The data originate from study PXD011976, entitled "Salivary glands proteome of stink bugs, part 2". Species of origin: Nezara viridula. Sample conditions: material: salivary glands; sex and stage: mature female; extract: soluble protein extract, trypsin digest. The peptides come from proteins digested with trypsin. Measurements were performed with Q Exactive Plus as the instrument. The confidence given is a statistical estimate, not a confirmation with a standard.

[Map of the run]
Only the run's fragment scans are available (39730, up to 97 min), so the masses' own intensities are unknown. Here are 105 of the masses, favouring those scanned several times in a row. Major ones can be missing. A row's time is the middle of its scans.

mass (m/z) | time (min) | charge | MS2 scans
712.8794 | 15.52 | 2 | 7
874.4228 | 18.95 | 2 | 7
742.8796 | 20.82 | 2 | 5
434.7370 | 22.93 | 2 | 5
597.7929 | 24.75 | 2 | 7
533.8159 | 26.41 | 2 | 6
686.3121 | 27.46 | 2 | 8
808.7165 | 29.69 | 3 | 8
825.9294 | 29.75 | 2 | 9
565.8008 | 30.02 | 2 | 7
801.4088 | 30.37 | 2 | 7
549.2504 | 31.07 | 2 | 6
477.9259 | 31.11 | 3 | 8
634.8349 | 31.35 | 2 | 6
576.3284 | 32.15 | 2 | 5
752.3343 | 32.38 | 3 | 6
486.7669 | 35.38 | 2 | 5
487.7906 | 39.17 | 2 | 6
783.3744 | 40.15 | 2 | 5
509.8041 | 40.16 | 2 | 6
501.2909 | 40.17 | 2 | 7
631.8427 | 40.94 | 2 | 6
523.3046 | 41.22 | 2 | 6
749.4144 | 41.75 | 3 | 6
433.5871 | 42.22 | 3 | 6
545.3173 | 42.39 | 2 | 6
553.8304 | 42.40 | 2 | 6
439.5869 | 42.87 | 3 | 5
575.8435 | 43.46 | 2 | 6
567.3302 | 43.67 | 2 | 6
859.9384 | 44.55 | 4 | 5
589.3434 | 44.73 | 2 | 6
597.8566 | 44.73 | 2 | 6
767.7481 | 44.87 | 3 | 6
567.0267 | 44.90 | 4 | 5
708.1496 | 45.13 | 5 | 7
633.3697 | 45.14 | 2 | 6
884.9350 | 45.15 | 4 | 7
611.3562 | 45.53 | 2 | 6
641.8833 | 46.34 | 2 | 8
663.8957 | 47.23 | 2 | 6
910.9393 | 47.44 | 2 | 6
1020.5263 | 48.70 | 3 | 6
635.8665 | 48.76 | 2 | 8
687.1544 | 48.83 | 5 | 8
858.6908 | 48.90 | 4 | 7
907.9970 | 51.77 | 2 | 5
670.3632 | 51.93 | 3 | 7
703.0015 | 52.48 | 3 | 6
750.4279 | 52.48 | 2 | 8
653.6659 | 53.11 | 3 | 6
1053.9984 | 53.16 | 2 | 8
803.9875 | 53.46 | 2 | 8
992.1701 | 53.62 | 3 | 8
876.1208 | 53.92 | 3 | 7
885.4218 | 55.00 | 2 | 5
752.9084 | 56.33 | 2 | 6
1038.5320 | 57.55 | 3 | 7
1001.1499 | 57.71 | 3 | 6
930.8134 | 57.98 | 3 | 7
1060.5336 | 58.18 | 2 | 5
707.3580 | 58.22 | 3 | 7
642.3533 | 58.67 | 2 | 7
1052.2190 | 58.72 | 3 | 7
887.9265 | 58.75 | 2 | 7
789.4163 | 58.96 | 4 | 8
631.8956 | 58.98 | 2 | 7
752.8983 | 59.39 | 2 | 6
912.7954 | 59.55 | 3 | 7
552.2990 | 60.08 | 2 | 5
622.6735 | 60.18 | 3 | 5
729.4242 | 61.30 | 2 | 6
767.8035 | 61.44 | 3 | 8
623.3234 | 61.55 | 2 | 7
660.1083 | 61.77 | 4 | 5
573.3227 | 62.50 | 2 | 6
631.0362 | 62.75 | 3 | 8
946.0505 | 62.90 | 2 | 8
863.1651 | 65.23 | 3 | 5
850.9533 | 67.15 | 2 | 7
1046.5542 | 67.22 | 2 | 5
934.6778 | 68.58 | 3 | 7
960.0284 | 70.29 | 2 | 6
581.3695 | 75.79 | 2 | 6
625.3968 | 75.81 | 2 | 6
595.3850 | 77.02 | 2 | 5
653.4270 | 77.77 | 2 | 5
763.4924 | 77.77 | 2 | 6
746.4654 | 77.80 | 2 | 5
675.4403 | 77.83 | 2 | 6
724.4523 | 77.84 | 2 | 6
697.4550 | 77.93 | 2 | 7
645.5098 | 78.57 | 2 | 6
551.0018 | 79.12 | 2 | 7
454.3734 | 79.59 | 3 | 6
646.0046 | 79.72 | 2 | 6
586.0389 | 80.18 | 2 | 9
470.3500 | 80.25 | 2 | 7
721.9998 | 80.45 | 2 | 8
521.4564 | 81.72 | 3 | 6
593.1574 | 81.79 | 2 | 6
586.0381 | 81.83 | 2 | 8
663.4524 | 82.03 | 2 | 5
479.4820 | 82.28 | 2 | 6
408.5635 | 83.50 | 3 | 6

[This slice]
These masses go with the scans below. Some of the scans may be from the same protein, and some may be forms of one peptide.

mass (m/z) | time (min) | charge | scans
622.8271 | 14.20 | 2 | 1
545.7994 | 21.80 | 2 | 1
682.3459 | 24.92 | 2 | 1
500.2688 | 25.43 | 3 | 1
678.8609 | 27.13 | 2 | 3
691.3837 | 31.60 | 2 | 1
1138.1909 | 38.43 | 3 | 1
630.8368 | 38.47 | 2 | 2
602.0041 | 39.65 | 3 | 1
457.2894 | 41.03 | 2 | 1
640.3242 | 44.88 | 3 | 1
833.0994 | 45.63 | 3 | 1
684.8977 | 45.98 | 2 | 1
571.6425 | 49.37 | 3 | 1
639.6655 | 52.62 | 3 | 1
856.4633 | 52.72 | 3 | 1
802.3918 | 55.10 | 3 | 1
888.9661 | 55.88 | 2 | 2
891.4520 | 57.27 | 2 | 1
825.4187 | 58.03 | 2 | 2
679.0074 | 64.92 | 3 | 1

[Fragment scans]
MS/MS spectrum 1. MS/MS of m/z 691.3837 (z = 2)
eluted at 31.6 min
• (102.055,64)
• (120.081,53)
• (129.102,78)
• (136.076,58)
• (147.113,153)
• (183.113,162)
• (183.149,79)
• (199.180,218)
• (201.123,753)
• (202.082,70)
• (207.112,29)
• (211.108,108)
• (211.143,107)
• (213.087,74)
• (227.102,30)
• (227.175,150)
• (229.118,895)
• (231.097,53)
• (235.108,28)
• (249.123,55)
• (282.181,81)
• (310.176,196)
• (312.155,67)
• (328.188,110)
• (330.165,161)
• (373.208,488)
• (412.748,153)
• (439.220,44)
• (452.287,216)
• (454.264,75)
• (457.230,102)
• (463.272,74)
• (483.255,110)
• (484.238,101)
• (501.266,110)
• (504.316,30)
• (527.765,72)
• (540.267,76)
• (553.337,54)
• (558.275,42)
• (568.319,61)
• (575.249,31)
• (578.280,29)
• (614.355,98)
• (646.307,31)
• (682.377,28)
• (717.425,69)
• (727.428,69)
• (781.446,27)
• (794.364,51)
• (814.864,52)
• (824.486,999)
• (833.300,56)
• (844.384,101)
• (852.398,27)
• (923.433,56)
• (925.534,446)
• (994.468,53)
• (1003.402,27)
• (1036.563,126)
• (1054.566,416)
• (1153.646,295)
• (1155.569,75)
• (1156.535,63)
Call: EVVETPLLQPEK, probability 0.99
Source protein: 26S proteasome regulatory subunit 7 (NEZAVI_LOCUS14027, A0A9P0HQH1)
Interpreted peaks:
- 102.055: a1
- 129.102: y1-H2O
- 147.113: y1
- 183.149: int(PL-CO)
- 199.180: int(LL-CO)
- 201.123: a2
- 211.108: b2-H2O
- 211.143: int(PL)
- 213.087: int(ET-H2O)
- 227.102: int(PE)
- 227.175: int(LL)
- 229.118: b2
- 231.097: int(ET)
- 310.176: b3-H2O
- 312.155: int(VET-H2O)
- 328.188: b3
- 330.165: int(VET)
- 373.208: y3
- 412.748: y7²⁺
- 439.220: b4-H2O
- 452.287: int(PLLQ)
- 454.264: y8-H2O²⁺
- 457.230: b4
- 463.272: y8²⁺
- 483.255: y4-H2O
- 484.238: y4-NH3
- 501.266: y4
- 540.267: b5-H2O
- 558.275: b5
- 568.319: y10-H2O²⁺
- 614.355: y5
- 682.377: precursor-H2O²⁺
- 727.428: y6
- 824.486: y7
- 925.534: y8
- 1036.563: y9-H2O
- 1153.646: y10

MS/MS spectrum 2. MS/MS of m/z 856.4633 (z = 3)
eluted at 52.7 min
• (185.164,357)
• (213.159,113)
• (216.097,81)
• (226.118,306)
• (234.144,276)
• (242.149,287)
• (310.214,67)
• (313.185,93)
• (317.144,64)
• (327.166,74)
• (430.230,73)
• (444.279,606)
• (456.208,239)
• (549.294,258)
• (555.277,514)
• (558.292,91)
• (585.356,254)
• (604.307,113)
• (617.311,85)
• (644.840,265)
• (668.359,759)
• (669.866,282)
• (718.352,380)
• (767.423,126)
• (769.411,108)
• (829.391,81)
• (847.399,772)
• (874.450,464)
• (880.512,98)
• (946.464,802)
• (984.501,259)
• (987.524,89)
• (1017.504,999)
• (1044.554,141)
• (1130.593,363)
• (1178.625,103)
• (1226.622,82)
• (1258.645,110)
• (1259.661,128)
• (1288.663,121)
Call: VIPQTEVITSQIQLAVENC(cam)PLSK, probability 0.99
Source protein: Fatty acid synthase (NEZAVI_LOCUS7895, A0A9P0MLX8)
Interpreted peaks:
- 185.164: a2
- 213.159: b2
- 216.097: int(SQ)
- 226.118: int(PQ)
- 234.144: y2
- 242.149: int(QI)
- 310.214: b3
- 313.185: int(QLA)
- 317.144: int(TSQ)
- 327.166: int(PQT)
- 430.230: int(ITSQ)
- 444.279: y4
- 456.208: int(PQTE)
- 555.277: int(PQTEV)
- 604.307: y5
- 668.359: b6
- 718.352: y6
- 767.423: b7
- 829.391: y7-H2O
- 847.399: y7
- 880.512: b8
- 946.464: y8
- 1017.504: y9
- 1130.593: y10
- 1178.625: b11-H2O
- 1258.645: y11

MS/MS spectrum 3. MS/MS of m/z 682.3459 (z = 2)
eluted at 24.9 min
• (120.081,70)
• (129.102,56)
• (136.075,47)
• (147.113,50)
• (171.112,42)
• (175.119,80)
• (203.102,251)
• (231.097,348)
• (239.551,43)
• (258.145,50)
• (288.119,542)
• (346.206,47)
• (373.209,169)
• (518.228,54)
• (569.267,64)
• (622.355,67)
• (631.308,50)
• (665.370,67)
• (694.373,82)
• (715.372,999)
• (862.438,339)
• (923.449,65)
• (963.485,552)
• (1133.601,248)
Call: TEGITFPSGQAQK, probability 0.99
Source protein: Fatty acid synthase (NEZAVI_LOCUS7895, A0A9P0MLX8)
Interpreted peaks:
- 120.081: immonium F
- 129.102: y1-H2O
- 147.113: y1
- 171.112: int(GI)
- 203.102: a2
- 231.097: b2
- 258.145: y2-NH3
- 288.119: b3
- 346.206: y3
- 569.267: int(PSGQAQ)
- 631.308: b6-H2O
- 715.372: y7
- 862.438: y8
- 963.485: y9
- 1133.601: y11

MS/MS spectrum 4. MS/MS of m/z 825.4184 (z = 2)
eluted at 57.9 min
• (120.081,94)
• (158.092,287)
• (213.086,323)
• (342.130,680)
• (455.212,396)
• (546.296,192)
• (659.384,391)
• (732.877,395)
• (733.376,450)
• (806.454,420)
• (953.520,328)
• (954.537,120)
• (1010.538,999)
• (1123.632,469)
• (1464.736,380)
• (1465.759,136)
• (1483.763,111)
Call: NAPDELGFFLSNLGR, probability 0.99
Source protein: Fatty acid synthase (NEZAVI_LOCUS7895, A0A9P0MLX8)
Interpreted peaks:
- 120.081: immonium F
- 158.092: a2
- 213.086: int(PD)
- 342.130: int(PDE)
- 455.212: int(PDEL)
- 546.296: y5
- 659.384: y6
- 732.877: y13²⁺
- 733.376: y13²⁺ isotope
- 806.454: y7
- 953.520: y8
- 1010.538: y9
- 1123.632: y10
- 1464.736: y13

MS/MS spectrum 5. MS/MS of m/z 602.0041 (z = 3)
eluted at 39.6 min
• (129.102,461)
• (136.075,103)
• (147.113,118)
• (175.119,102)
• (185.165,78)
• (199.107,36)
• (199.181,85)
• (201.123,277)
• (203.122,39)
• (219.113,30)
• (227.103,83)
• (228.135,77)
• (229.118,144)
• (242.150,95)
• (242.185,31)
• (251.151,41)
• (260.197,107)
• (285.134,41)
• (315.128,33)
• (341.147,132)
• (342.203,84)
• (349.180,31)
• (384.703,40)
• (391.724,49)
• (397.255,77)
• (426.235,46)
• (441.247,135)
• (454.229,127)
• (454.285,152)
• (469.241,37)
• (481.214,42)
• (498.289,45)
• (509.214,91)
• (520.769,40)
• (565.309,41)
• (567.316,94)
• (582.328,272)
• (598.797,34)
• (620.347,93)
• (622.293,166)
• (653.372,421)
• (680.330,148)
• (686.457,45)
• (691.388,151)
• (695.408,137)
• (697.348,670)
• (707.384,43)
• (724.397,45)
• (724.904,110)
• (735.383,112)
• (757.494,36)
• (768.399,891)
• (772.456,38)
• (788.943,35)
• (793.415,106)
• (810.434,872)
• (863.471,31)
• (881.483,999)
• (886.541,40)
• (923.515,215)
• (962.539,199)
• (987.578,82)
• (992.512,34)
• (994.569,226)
Call: DLKPENILLDAQGHLK, probability 0.99
Source protein: Ribosomal protein S6 kinase (NEZAVI_LOCUS12544, A0A9P0HLX4)
Interpreted peaks:
- 129.102: y1-H2O
- 147.113: y1
- 199.107: int(PE-CO)
- 201.123: a2
- 227.103: int(PE)
- 228.135: int(NI)
- 229.118: b2
- 242.185: y2-H2O
- 251.151: int(HL)
- 260.197: y2
- 315.128: int(DAQ)
- 341.147: int(PEN)
- 342.203: int(LLD)
- 349.180: b6²⁺
- 384.703: y7²⁺
- 397.255: y3
- 441.247: y8²⁺
- 454.229: int(PENI)
- 469.241: int(KPEN)
- 567.316: b10-H2O²⁺
- 653.372: y6
- 680.330: b6-NH3
- 697.348: b6
- 724.397: y13²⁺
- 768.399: y7
- 793.415: b7-NH3
- 810.434: b7
- 863.471: y8-H2O
- 881.483: y8
- 923.515: b8
- 994.569: y9

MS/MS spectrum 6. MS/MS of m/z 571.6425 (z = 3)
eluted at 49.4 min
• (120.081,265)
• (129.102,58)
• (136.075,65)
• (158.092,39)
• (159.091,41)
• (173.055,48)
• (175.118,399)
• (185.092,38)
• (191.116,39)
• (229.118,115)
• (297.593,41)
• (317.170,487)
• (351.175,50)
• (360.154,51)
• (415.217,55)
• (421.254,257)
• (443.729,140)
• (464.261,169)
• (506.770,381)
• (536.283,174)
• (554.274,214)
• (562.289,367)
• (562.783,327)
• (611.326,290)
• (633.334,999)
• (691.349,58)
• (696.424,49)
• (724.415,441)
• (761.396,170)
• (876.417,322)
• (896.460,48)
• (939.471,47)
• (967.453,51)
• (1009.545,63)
Call: NVHLFLIDGAPDFVR, probability 0.99
Source protein: Fatty acid synthase (NEZAVI_LOCUS7895, A0A9P0MLX8)
Interpreted peaks:
- 120.081: immonium F
- 158.092: y1-NH3
- 173.055: int(DG)
- 175.118: y1
- 229.118: int(ID)
- 317.170: y5²⁺
- 351.175: b3
- 360.154: int(PDF)
- 421.254: y3
- 464.261: b4
- 536.283: y4
- 611.326: b5
- 633.334: y5
- 724.415: b6
- 761.396: y7
- 876.417: y8
- 1009.545: b9

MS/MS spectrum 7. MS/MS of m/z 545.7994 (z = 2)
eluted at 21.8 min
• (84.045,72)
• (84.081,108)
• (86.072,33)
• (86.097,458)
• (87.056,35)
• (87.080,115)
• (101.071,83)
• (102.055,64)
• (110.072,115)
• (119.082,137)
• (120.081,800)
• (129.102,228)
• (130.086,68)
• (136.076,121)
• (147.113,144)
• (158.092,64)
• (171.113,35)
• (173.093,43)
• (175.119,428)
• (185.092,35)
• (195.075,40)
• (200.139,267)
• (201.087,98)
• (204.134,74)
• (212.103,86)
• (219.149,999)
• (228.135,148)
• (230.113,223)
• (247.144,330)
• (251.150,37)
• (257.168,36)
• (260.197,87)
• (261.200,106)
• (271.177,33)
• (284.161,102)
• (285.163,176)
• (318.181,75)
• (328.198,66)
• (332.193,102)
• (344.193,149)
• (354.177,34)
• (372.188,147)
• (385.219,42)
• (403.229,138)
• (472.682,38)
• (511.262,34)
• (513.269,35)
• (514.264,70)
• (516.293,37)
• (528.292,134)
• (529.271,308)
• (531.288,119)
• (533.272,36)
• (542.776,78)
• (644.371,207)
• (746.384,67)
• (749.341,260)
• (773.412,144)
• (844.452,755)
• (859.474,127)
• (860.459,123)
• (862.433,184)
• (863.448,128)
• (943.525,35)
Call: FVAELQAQGK, probability 0.99
Source protein: Fatty acid synthase (NEZAVI_LOCUS7895, A0A9P0MLX8)
Interpreted peaks:
- 84.045: immonium E-H2O
- 84.081: immonium K-NH3
- 86.097: immonium L/I
- 101.071: immonium Q
- 102.055: immonium E
- 120.081: immonium F
- 129.102: y1-H2O
- 130.086: y1-NH3
- 147.113: y1
- 171.113: int(VA)
- 173.093: int(AE-CO)
- 201.087: int(AE)
- 204.134: y2
- 219.149: a2
- 247.144: b2
- 318.181: b3
- 332.193: y3
- 385.219: y4-H2O
- 403.229: y4
- 514.264: y5-NH3
- 531.288: y5
- 644.371: y6
- 773.412: y7
- 844.452: y8
- 943.525: y9

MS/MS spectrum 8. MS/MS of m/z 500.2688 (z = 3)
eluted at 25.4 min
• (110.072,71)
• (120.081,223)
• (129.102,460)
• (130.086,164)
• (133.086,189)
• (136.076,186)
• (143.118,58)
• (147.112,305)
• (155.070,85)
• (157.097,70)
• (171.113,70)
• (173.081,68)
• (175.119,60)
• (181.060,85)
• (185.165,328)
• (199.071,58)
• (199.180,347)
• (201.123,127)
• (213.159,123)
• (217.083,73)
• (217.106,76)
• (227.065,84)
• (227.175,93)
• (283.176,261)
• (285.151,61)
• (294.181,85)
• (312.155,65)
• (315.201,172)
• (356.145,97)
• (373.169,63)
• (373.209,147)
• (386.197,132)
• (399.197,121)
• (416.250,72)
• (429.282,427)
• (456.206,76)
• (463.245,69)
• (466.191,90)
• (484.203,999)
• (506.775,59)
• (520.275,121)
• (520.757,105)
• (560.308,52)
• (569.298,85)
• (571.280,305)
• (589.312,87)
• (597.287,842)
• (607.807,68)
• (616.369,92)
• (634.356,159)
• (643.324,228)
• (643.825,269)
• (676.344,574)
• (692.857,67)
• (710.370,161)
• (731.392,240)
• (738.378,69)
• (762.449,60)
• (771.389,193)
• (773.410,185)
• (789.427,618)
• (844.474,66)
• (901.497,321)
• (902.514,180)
Call: LVASDSYKPSGVFK isolated at M+1, probability 0.99
Source protein: Fatty acid synthase (NEZAVI_LOCUS7895, A0A9P0MLX8)
Interpreted peaks:
- 120.081: immonium F
- 129.102: y1-H2O
- 130.086: y1-NH3
- 136.076: immonium Y
- 147.112: y1
- 185.165: a2
- 213.159: b2
- 294.181: y2
- 373.169: int(VASD)
- 506.775: y9²⁺
- 520.275: y5-NH3
- 607.807: y11²⁺
- 634.356: y6
- 643.324: y12²⁺
- 643.825: y12²⁺ isotope
- 676.344: b13²⁺
- 692.857: y13²⁺
- 762.449: y7

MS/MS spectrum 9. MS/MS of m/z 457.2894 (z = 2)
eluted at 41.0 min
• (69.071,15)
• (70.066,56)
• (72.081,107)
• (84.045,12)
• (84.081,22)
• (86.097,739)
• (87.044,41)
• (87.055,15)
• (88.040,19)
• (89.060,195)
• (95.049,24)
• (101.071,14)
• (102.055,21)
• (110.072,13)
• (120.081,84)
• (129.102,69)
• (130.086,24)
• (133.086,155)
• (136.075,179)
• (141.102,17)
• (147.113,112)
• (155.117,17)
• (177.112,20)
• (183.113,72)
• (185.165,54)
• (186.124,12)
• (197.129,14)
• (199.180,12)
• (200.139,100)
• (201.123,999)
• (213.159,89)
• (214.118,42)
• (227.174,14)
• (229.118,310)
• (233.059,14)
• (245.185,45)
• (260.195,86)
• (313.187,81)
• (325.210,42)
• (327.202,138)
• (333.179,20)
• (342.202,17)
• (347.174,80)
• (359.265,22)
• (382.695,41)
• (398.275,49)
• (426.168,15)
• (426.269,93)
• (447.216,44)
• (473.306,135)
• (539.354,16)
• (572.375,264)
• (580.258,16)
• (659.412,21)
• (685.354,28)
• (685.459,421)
Call: DLLVNVLK, probability 0.99
Source protein: Fatty acid synthase (NEZAVI_LOCUS7895, A0A9P0MLX8)
Interpreted peaks:
- 72.081: immonium V
- 84.081: immonium K-NH3
- 86.097: immonium L/I
- 87.055: immonium N
- 88.040: a1
- 129.102: y1-H2O
- 130.086: y1-NH3
- 147.113: y1
- 185.165: int(LV-CO)
- 186.124: int(VN-CO)
- 199.180: int(LL-CO)
- 201.123: a2
- 213.159: int(LV)
- 214.118: int(VN)
- 227.174: int(LL)
- 229.118: b2
- 260.195: y2
- 313.187: int(VNV)
- 327.202: int(LVN)
- 342.202: b3
- 359.265: y3
- 426.269: int(LVNV)
- 473.306: y4
- 572.375: y5
- 685.459: y6

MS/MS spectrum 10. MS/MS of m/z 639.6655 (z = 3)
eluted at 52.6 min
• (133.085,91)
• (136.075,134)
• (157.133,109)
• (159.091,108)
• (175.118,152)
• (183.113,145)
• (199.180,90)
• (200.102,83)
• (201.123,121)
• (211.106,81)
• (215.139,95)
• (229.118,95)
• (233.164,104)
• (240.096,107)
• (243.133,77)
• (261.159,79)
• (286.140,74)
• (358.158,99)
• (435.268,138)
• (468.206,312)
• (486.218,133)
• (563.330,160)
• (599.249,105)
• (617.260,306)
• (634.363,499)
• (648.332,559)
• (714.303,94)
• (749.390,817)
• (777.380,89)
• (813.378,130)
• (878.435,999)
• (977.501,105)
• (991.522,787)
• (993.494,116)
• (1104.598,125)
Call: EVEQMPVIIEDAQFLR, probability 0.99
Source protein: Fatty acid synthase (NEZAVI_LOCUS7895, A0A9P0MLX8)
Interpreted peaks:
- 175.118: y1
- 200.102: int(AQ)
- 201.123: a2
- 211.106: b2-H2O
- 215.139: int(IE-CO)
- 229.118: b2
- 233.164: int(FL-CO)
- 243.133: int(IE)
- 261.159: int(FL)
- 358.158: b3
- 435.268: y3
- 468.206: b4-H2O
- 486.218: b4
- 563.330: y4
- 599.249: b5-H2O
- 617.260: b5
- 634.363: y5
- 714.303: b6
- 749.390: y6
- 813.378: b7
- 878.435: y7
- 991.522: y8
- 1104.598: y9

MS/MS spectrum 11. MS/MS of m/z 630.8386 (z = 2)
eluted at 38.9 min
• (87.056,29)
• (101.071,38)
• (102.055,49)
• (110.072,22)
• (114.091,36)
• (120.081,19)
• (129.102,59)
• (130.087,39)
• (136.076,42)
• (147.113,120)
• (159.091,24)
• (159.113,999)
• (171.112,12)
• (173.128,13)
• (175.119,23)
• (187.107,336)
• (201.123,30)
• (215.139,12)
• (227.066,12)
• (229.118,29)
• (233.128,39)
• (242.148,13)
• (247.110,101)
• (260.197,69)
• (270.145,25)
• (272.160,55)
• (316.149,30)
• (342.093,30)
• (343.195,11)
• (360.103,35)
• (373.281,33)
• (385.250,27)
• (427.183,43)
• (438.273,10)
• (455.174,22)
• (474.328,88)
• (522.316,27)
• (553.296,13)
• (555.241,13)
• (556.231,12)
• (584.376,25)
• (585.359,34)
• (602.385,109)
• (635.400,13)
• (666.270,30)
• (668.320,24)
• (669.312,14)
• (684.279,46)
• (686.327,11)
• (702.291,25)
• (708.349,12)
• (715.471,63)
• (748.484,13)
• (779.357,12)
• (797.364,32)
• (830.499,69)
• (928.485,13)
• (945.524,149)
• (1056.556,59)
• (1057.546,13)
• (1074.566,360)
Call: SVEDDIQTIIK, probability 0.99
Source protein: 26S proteasome regulatory subunit 7 (NEZAVI_LOCUS14027, A0A9P0HQH1)
Interpreted peaks:
- 101.071: immonium Q
- 102.055: immonium E
- 129.102: y1-H2O
- 130.087: y1-NH3
- 147.113: y1
- 159.113: a2
- 187.107: b2
- 201.123: int(VE-CO)
- 215.139: int(TI)
- 229.118: int(VE)
- 242.148: int(IQ)
- 260.197: y2
- 316.149: b3
- 342.093: int(EDD-H2O)
- 343.195: int(IQT)
- 360.103: int(EDD)
- 373.281: y3
- 474.328: y4
- 584.376: y5-H2O
- 585.359: y5-NH3
- 602.385: y5
- 715.471: y6
- 830.499: y7
- 945.524: y8
- 1056.556: y9-H2O
- 1057.546: y9-NH3
- 1074.566: y9

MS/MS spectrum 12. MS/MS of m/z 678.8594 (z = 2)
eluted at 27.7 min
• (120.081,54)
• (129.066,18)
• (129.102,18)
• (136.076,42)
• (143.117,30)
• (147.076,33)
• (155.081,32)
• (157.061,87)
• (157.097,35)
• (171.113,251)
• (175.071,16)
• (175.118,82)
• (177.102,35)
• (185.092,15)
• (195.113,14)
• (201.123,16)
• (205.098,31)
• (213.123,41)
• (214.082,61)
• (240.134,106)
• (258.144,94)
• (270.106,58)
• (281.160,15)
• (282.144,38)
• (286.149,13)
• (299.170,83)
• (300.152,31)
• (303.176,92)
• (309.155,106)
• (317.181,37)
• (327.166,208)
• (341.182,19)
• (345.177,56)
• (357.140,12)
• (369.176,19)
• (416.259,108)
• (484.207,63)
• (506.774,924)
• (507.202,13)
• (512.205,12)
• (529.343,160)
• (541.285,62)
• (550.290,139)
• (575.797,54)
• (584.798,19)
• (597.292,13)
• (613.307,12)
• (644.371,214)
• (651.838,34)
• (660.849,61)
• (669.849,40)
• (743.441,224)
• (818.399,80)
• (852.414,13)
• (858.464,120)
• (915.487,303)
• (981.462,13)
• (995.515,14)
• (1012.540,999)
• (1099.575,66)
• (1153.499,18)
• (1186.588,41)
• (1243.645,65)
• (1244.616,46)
Call: LGSSPGDVDIIQR, probability 0.99
Source protein: Ribosomal protein S6 kinase (NEZAVI_LOCUS12544, A0A9P0HLX4)
Interpreted peaks:
- 143.117: a2
- 147.076: int(SS-CO)
- 155.081: int(PG)
- 157.061: int(SS-H2O)
- 157.097: int(SP-CO)
- 171.113: b2
- 175.071: int(SS)
- 175.118: y1
- 185.092: int(SP)
- 240.134: b3-H2O
- 258.144: b3
- 270.106: int(PGD)
- 286.149: y2-NH3
- 303.176: y2
- 317.181: a4
- 327.166: b4-H2O
- 345.177: b4
- 357.140: int(SPGD)
- 369.176: int(PGDV)
- 416.259: y3
- 506.774: y9²⁺
- 529.343: y4
- 541.285: y10-H2O²⁺
- 550.290: y10²⁺
- 584.798: y11-H2O²⁺
- 613.307: y12-H2O²⁺
- 644.371: y5
- 669.849: precursor-H2O²⁺
- 743.441: y6
- 858.464: y7
- 915.487: y8
- 995.515: y9-NH3
- 1012.540: y9
- 1099.575: y10

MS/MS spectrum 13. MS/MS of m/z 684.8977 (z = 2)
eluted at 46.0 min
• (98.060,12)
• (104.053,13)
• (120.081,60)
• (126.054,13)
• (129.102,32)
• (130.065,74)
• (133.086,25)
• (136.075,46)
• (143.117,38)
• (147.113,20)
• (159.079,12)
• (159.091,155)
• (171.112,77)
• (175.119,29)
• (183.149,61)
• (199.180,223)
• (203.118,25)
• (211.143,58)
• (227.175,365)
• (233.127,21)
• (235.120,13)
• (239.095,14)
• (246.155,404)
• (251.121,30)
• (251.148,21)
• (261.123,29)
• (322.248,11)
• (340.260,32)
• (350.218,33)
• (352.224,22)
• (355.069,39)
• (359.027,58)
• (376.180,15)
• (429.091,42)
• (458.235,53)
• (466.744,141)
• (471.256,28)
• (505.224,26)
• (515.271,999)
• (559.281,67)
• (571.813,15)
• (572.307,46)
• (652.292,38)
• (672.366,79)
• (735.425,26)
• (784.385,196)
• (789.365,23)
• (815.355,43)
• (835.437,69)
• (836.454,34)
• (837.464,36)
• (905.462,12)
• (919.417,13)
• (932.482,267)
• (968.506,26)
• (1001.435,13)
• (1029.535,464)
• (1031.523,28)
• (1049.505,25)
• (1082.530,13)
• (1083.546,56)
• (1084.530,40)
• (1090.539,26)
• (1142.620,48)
Call: LILPPYLTPDAR, probability 0.99
Source protein: Ribosomal protein S6 kinase (NEZAVI_LOCUS12544, A0A9P0HLX4)
Interpreted peaks:
- 136.075: immonium Y
- 175.119: y1
- 183.149: int(LP-CO)
- 199.180: a2
- 211.143: int(LP)
- 227.175: b2
- 233.127: int(PY-CO)
- 246.155: y2
- 261.123: int(PY)
- 322.248: b3-H2O
- 340.260: b3
- 458.235: y4
- 466.744: y8²⁺
- 471.256: int(LPPY)
- 515.271: y9²⁺
- 559.281: y5
- 571.813: y10²⁺
- 572.307: int(PPYLT)
- 672.366: y6
- 932.482: y8
- 1029.535: y9
- 1142.620: y10
Probably mixed in: HPLNNSWSLWYFENDK (3+), giving y1 147.113, b2 235.120, y3 376.180, y4 505.224, y5 652.292, y6 815.355, y7 1001.435

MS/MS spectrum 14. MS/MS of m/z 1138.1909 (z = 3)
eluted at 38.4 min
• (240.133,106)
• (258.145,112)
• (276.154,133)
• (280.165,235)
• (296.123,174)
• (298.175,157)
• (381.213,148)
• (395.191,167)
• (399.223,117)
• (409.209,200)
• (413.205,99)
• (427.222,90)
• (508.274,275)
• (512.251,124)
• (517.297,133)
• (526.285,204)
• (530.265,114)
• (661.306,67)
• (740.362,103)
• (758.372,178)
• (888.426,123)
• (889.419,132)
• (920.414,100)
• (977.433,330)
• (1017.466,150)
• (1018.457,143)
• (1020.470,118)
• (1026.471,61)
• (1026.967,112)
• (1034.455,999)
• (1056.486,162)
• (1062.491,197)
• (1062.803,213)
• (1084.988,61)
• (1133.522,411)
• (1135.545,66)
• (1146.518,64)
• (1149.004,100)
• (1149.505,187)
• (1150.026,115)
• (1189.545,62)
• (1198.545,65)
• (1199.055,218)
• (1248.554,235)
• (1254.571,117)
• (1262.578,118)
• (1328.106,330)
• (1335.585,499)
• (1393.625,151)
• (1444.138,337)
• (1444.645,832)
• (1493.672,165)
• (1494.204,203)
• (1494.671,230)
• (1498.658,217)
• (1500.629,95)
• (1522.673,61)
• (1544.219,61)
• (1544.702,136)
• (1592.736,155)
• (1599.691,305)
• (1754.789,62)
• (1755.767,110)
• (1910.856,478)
Call: IDPTVTMMQVEEKPDVTYSDVGGC(cam)NEQIEK, probability 0.99
Source protein: 26S proteasome regulatory subunit 7 (NEZAVI_LOCUS14027, A0A9P0HQH1)
Interpreted peaks:
- 258.145: y2-H2O
- 276.154: y2
- 298.175: a3
- 399.223: a4
- 409.209: b4-H2O
- 413.205: int(DPTV)
- 427.222: b4
- 508.274: b5-H2O
- 517.297: y4
- 526.285: b5
- 530.265: int(PTVTM)
- 661.306: int(PTVTMM)
- 740.362: b7-H2O
- 758.372: b7
- 889.419: b8
- 920.414: y7
- 977.433: y8
- 1017.466: b9
- 1034.455: y9
- 1133.522: y10
- 1149.004: y20²⁺
- 1149.505: y20²⁺ isotope
- 1189.545: y21-H2O²⁺
- 1198.545: y21²⁺
- 1248.554: y11
- 1262.578: y22²⁺
- 1328.106: y23²⁺
- 1335.585: y12
- 1393.625: y24²⁺
- 1444.138: y25²⁺
- 1444.645: y25²⁺ isotope
- 1493.672: y26²⁺
- 1498.658: y13
- 1544.219: y27²⁺
- 1592.736: y28²⁺
- 1599.691: y14
- 1910.856: y17

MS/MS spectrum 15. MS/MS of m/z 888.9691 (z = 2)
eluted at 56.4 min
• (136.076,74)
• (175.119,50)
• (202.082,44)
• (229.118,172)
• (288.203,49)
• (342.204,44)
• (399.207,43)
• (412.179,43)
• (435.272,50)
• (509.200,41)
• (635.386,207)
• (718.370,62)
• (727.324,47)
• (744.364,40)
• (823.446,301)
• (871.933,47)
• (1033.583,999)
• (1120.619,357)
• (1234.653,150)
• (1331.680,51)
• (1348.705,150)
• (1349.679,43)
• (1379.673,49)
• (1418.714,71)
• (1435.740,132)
Call: LDLSNNSPLGMSLFLR, probability 0.99
Source protein: Fatty acid synthase (NEZAVI_LOCUS7895, A0A9P0MLX8)
Interpreted peaks:
- 175.119: y1
- 202.082: int(SN)
- 229.118: b2
- 288.203: y2
- 342.204: b3
- 399.207: int(PLGM)
- 435.272: y3
- 635.386: y5
- 718.370: y13²⁺
- 727.324: b7-NH3
- 744.364: b7
- 823.446: y7
- 1033.583: y9
- 1120.619: y10
- 1234.653: y11
- 1331.680: y12-NH3
- 1348.705: y12
- 1418.714: y13-NH3
- 1435.740: y13

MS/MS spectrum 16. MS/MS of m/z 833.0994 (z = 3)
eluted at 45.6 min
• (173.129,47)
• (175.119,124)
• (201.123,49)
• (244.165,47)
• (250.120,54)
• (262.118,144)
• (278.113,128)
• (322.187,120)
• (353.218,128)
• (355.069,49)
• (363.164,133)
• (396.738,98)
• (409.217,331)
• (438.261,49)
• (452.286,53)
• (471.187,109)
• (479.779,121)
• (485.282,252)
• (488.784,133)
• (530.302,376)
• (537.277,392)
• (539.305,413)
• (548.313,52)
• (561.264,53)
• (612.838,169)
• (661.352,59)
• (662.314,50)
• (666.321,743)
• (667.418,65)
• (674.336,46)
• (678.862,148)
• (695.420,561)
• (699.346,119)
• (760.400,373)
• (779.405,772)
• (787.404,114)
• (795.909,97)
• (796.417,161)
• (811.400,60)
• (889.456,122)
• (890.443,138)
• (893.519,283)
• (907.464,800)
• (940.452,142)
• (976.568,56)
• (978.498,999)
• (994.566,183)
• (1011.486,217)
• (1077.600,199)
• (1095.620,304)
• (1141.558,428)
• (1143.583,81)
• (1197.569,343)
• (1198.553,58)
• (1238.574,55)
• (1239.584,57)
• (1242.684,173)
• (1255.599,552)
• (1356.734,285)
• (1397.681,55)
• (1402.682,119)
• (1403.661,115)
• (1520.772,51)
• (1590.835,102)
Call: TGAVRPLPTTTFNYAQLEQSFR, probability 0.99
Source protein: Fatty acid synthase (NEZAVI_LOCUS7895, A0A9P0MLX8)
Interpreted peaks:
- 175.119: y1
- 250.120: int(NY-CO)
- 262.118: int(FN)
- 278.113: int(NY)
- 322.187: y2
- 363.164: int(TFN)
- 396.738: b8²⁺
- 409.217: y3
- 438.261: b9-H2O²⁺
- 485.282: b5
- 488.784: b10-H2O²⁺
- 537.277: y4
- 539.305: b11-H2O²⁺
- 548.313: b11²⁺
- 612.838: b12-H2O²⁺
- 662.314: int(PTTTFN)
- 666.321: y5
- 678.862: b13²⁺
- 695.420: b7
- 760.400: b14²⁺
- 779.405: y6
- 787.404: b15-NH3²⁺
- 795.909: b15²⁺
- 796.417: b15²⁺ isotope
- 889.456: y7-H2O
- 890.443: y7-NH3
- 893.519: b9
- 907.464: y7
- 976.568: b10-H2O
- 978.498: y8
- 994.566: b10
- 1077.600: b11-H2O
- 1095.620: b11
- 1141.558: y9
- 1238.574: y10-NH3
- 1239.584: y10-NH3 isotope
- 1242.684: b12
- 1255.599: y10
- 1356.734: b13
- 1402.682: y11
- 1590.835: b15
Probably mixed in: GLVTVWAEHIADEAR (2+), giving y5 561.264, y7 811.400, y8 940.452, y9 1011.486, y10 1197.569, y12 1397.681

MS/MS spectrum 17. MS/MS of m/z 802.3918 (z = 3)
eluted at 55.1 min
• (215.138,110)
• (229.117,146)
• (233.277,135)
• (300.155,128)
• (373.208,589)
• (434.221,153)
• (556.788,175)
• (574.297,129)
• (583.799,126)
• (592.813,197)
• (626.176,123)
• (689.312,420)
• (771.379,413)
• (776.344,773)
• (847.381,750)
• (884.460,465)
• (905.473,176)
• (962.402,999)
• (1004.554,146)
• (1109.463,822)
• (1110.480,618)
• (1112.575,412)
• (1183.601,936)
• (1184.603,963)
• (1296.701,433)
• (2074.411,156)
Call: NTTFHGILLDALFDASSDNPEK, probability 0.90
Source protein: Fatty acid synthase (NEZAVI_LOCUS7895, A0A9P0MLX8)
Interpreted peaks:
- 229.117: int(LD)
- 300.155: int(LDA)
- 373.208: y3
- 434.221: b8-NH3²⁺
- 556.788: b10²⁺
- 583.799: b11-NH3²⁺
- 689.312: y6
- 771.379: b7
- 776.344: y7
- 847.381: y8
- 884.460: b8
- 962.402: y9
- 1109.463: y10
- 1112.575: b10
- 1183.601: b11
- 1184.603: b11 isotope
- 1296.701: b12

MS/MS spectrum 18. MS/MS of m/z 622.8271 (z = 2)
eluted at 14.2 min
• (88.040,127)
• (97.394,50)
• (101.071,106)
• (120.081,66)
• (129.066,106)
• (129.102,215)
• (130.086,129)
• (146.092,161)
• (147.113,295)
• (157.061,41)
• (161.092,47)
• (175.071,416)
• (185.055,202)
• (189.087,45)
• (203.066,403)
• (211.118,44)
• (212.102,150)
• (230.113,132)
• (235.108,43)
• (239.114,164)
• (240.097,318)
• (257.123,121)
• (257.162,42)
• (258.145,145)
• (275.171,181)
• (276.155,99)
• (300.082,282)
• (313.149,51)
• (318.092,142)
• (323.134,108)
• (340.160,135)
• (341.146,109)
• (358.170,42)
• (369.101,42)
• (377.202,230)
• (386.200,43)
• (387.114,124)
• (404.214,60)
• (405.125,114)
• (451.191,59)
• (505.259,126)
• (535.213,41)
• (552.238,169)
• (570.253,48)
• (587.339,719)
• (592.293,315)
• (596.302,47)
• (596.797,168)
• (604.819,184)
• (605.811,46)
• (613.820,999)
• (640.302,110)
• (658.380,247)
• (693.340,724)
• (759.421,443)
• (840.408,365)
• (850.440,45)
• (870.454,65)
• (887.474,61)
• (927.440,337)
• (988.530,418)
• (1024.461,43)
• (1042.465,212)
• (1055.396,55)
Call: QQTQTAPLTEK, probability 0.99
Source protein: Fatty acid synthase (NEZAVI_LOCUS7895, A0A9P0MLX8)
Interpreted peaks:
- 101.071: a1
- 129.102: y1-H2O
- 130.086: y1-NH3
- 147.113: y1
- 212.102: int(QT-H2O)
- 230.113: int(QT)
- 239.114: b2-H2O
- 240.097: b2-NH3
- 257.123: b2
- 258.145: y2-H2O
- 276.155: y2
- 340.160: b3-H2O
- 341.146: b3-NH3
- 358.170: b3
- 377.202: y3
- 570.253: b5-NH3
- 587.339: y5
- 613.820: precursor-H2O²⁺
- 640.302: b6-H2O
- 658.380: y6
- 759.421: y7
- 850.440: b8-H2O
- 870.454: y8-NH3
- 887.474: y8
- 988.530: y9
Probably mixed in: DSDSFTSTEQK (2+), giving b2 203.066, y2 275.171, b3 318.092, y3 404.214, b4 405.125, y4 505.259, y5 592.293, y6 693.340, y7 840.408, y8 927.440, y9 1042.465

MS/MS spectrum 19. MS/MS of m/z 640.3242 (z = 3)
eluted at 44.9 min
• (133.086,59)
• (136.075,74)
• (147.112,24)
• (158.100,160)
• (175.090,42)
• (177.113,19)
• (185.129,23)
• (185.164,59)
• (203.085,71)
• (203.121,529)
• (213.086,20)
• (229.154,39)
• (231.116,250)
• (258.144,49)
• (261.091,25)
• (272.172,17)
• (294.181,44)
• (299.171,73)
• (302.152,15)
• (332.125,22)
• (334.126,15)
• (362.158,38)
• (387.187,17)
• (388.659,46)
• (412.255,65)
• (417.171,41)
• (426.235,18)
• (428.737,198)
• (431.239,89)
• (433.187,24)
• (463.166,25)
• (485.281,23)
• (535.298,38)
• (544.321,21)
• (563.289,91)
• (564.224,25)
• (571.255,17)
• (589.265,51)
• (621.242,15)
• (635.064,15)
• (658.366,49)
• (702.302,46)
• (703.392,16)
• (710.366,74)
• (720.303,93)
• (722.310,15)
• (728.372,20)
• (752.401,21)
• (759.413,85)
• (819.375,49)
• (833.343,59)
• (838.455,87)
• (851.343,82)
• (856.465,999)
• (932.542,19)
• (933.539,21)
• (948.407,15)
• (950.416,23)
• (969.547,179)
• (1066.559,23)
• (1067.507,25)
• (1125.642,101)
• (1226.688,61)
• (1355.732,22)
Call: MVMAMETGVIPTNLHFK, probability 0.99
Source protein: Fatty acid synthase (NEZAVI_LOCUS7895, A0A9P0MLX8)
Interpreted peaks:
- 147.112: y1
- 175.090: int(MA-CO)
- 203.085: int(MA)
- 203.121: a2
- 231.116: b2
- 258.144: int(TGV)
- 261.091: int(ME)
- 294.181: y2
- 302.152: int(VMA)
- 332.125: int(AME)
- 334.126: int(MAM)
- 362.158: b3
- 387.187: int(ETGV)
- 426.235: int(IPTN)
- 428.737: y7²⁺
- 431.239: y3
- 433.187: b4
- 463.166: int(MAME)
- 485.281: y8²⁺
- 544.321: y4
- 563.289: int(PTNLH)
- 658.366: y5
- 710.366: int(PTNLHF)
- 759.413: y6
- 833.343: b8-H2O
- 838.455: y7-H2O
- 851.343: b8
- 856.465: y7
- 950.416: b9
- 969.547: y8
- 1125.642: y10
- 1226.688: y11
- 1355.732: y12

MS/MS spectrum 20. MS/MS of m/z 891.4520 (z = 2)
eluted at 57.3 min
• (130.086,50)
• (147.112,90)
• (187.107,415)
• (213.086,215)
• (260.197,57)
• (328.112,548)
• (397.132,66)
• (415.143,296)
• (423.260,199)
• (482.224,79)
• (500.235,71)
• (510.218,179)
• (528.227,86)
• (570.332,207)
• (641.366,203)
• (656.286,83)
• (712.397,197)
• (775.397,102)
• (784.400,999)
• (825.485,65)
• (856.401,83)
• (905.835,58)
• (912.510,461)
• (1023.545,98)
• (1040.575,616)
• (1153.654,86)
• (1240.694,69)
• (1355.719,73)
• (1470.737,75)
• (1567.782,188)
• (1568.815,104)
Call: DVPDDSIQSLAAFYLK, probability 0.99
Source protein: Fatty acid synthase (NEZAVI_LOCUS7895, A0A9P0MLX8)
Interpreted peaks:
- 130.086: y1-NH3
- 147.112: y1
- 187.107: a2
- 213.086: int(PD)
- 260.197: y2
- 328.112: int(PDD)
- 415.143: int(PDDS)
- 423.260: y3
- 528.227: int(PDDSI)
- 570.332: y4
- 641.366: y5
- 656.286: int(PDDSIQ)
- 712.397: y6
- 775.397: y14-H2O²⁺
- 784.400: y14²⁺
- 825.485: y7
- 912.510: y8
- 1023.545: y9-NH3
- 1040.575: y9
- 1153.654: y10
- 1240.694: y11
- 1355.719: y12
- 1470.737: y13
- 1567.782: y14

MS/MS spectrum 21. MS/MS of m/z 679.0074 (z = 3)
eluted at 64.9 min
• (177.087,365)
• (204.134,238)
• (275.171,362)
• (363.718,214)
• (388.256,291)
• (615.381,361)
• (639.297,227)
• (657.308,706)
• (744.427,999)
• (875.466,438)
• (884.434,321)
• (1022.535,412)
Call: LPESETVQEFMENLLAGK, probability 0.99
Source protein: Fatty acid synthase (NEZAVI_LOCUS7895, A0A9P0MLX8)
Interpreted peaks:
- 204.134: y2
- 275.171: y3
- 388.256: y4
- 615.381: y6
- 639.297: b6-H2O
- 657.308: b6
- 744.427: y7
- 875.466: y8
- 884.434: b8
- 1022.535: y9

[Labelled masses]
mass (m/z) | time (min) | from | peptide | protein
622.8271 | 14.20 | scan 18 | QQTQTAPLTEK | Fatty acid synthase (A0A9P0MLX8)
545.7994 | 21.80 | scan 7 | FVAELQAQGK | Fatty acid synthase (A0A9P0MLX8)
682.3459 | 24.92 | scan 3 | TEGITFPSGQAQK | Fatty acid synthase (A0A9P0MLX8)
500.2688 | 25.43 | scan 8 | LVASDSYKPSGVFK isolated at M+1 | Fatty acid synthase (A0A9P0MLX8)
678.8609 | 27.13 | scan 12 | LGSSPGDVDIIQR | Ribosomal protein S6 kinase (A0A9P0HLX4)
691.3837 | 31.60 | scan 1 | EVVETPLLQPEK | 26S proteasome regulatory subunit 7 (A0A9P0HQH1)
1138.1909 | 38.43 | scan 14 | IDPTVTMMQVEEKPDVTYSDVGGC(cam)NEQIEK | 26S proteasome regulatory subunit 7 (A0A9P0HQH1)
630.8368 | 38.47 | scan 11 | SVEDDIQTIIK | 26S proteasome regulatory subunit 7 (A0A9P0HQH1)
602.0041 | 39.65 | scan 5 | DLKPENILLDAQGHLK | Ribosomal protein S6 kinase (A0A9P0HLX4)
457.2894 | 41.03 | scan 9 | DLLVNVLK | Fatty acid synthase (A0A9P0MLX8)
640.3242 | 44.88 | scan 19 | MVMAMETGVIPTNLHFK | Fatty acid synthase (A0A9P0MLX8)
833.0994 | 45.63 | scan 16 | TGAVRPLPTTTFNYAQLEQSFR | Fatty acid synthase (A0A9P0MLX8)
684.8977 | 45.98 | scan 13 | LILPPYLTPDAR | Ribosomal protein S6 kinase (A0A9P0HLX4)
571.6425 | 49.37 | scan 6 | NVHLFLIDGAPDFVR | Fatty acid synthase (A0A9P0MLX8)
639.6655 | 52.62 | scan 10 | EVEQMPVIIEDAQFLR | Fatty acid synthase (A0A9P0MLX8)
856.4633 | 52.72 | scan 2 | VIPQTEVITSQIQLAVENC(cam)PLSK | Fatty acid synthase (A0A9P0MLX8)
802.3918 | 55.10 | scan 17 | NTTFHGILLDALFDASSDNPEK | Fatty acid synthase (A0A9P0MLX8)
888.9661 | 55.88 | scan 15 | LDLSNNSPLGMSLFLR | Fatty acid synthase (A0A9P0MLX8)
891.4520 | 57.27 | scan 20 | DVPDDSIQSLAAFYLK | Fatty acid synthase (A0A9P0MLX8)
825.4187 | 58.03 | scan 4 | NAPDELGFFLSNLGR | Fatty acid synthase (A0A9P0MLX8)
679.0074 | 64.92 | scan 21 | LPESETVQEFMENLLAGK | Fatty acid synthase (A0A9P0MLX8)

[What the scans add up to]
- Scans 1, 11 and 14: 3 peptides of 26S proteasome regulatory subunit 7 (NEZAVI_LOCUS14027, A0A9P0HQH1). These scans cover residues 47-57, 157-186 and 189-200 of its 433 residues.
- Scans 2, 3, 4, 6, 7, 8, 9, 10, 15, 16, 17, 18, 19, 20 and 21: 15 peptides of Fatty acid synthase (NEZAVI_LOCUS7895, A0A9P0MLX8). These scans cover residues 37-54, 282-294, 368-384, 684-693, 811-825, 925-940, 1120-1130, 1141-1163, 1380-1387, 1653-1690, 1703-1724, 2143-2158, 2194-2208 and 2287-2300 of its 2360 residues.
- Scans 5, 12 and 13: 3 peptides of Ribosomal protein S6 kinase (NEZAVI_LOCUS12544, A0A9P0HLX4). These scans cover residues 196-211, 288-299 and 314-326 of its 465 residues.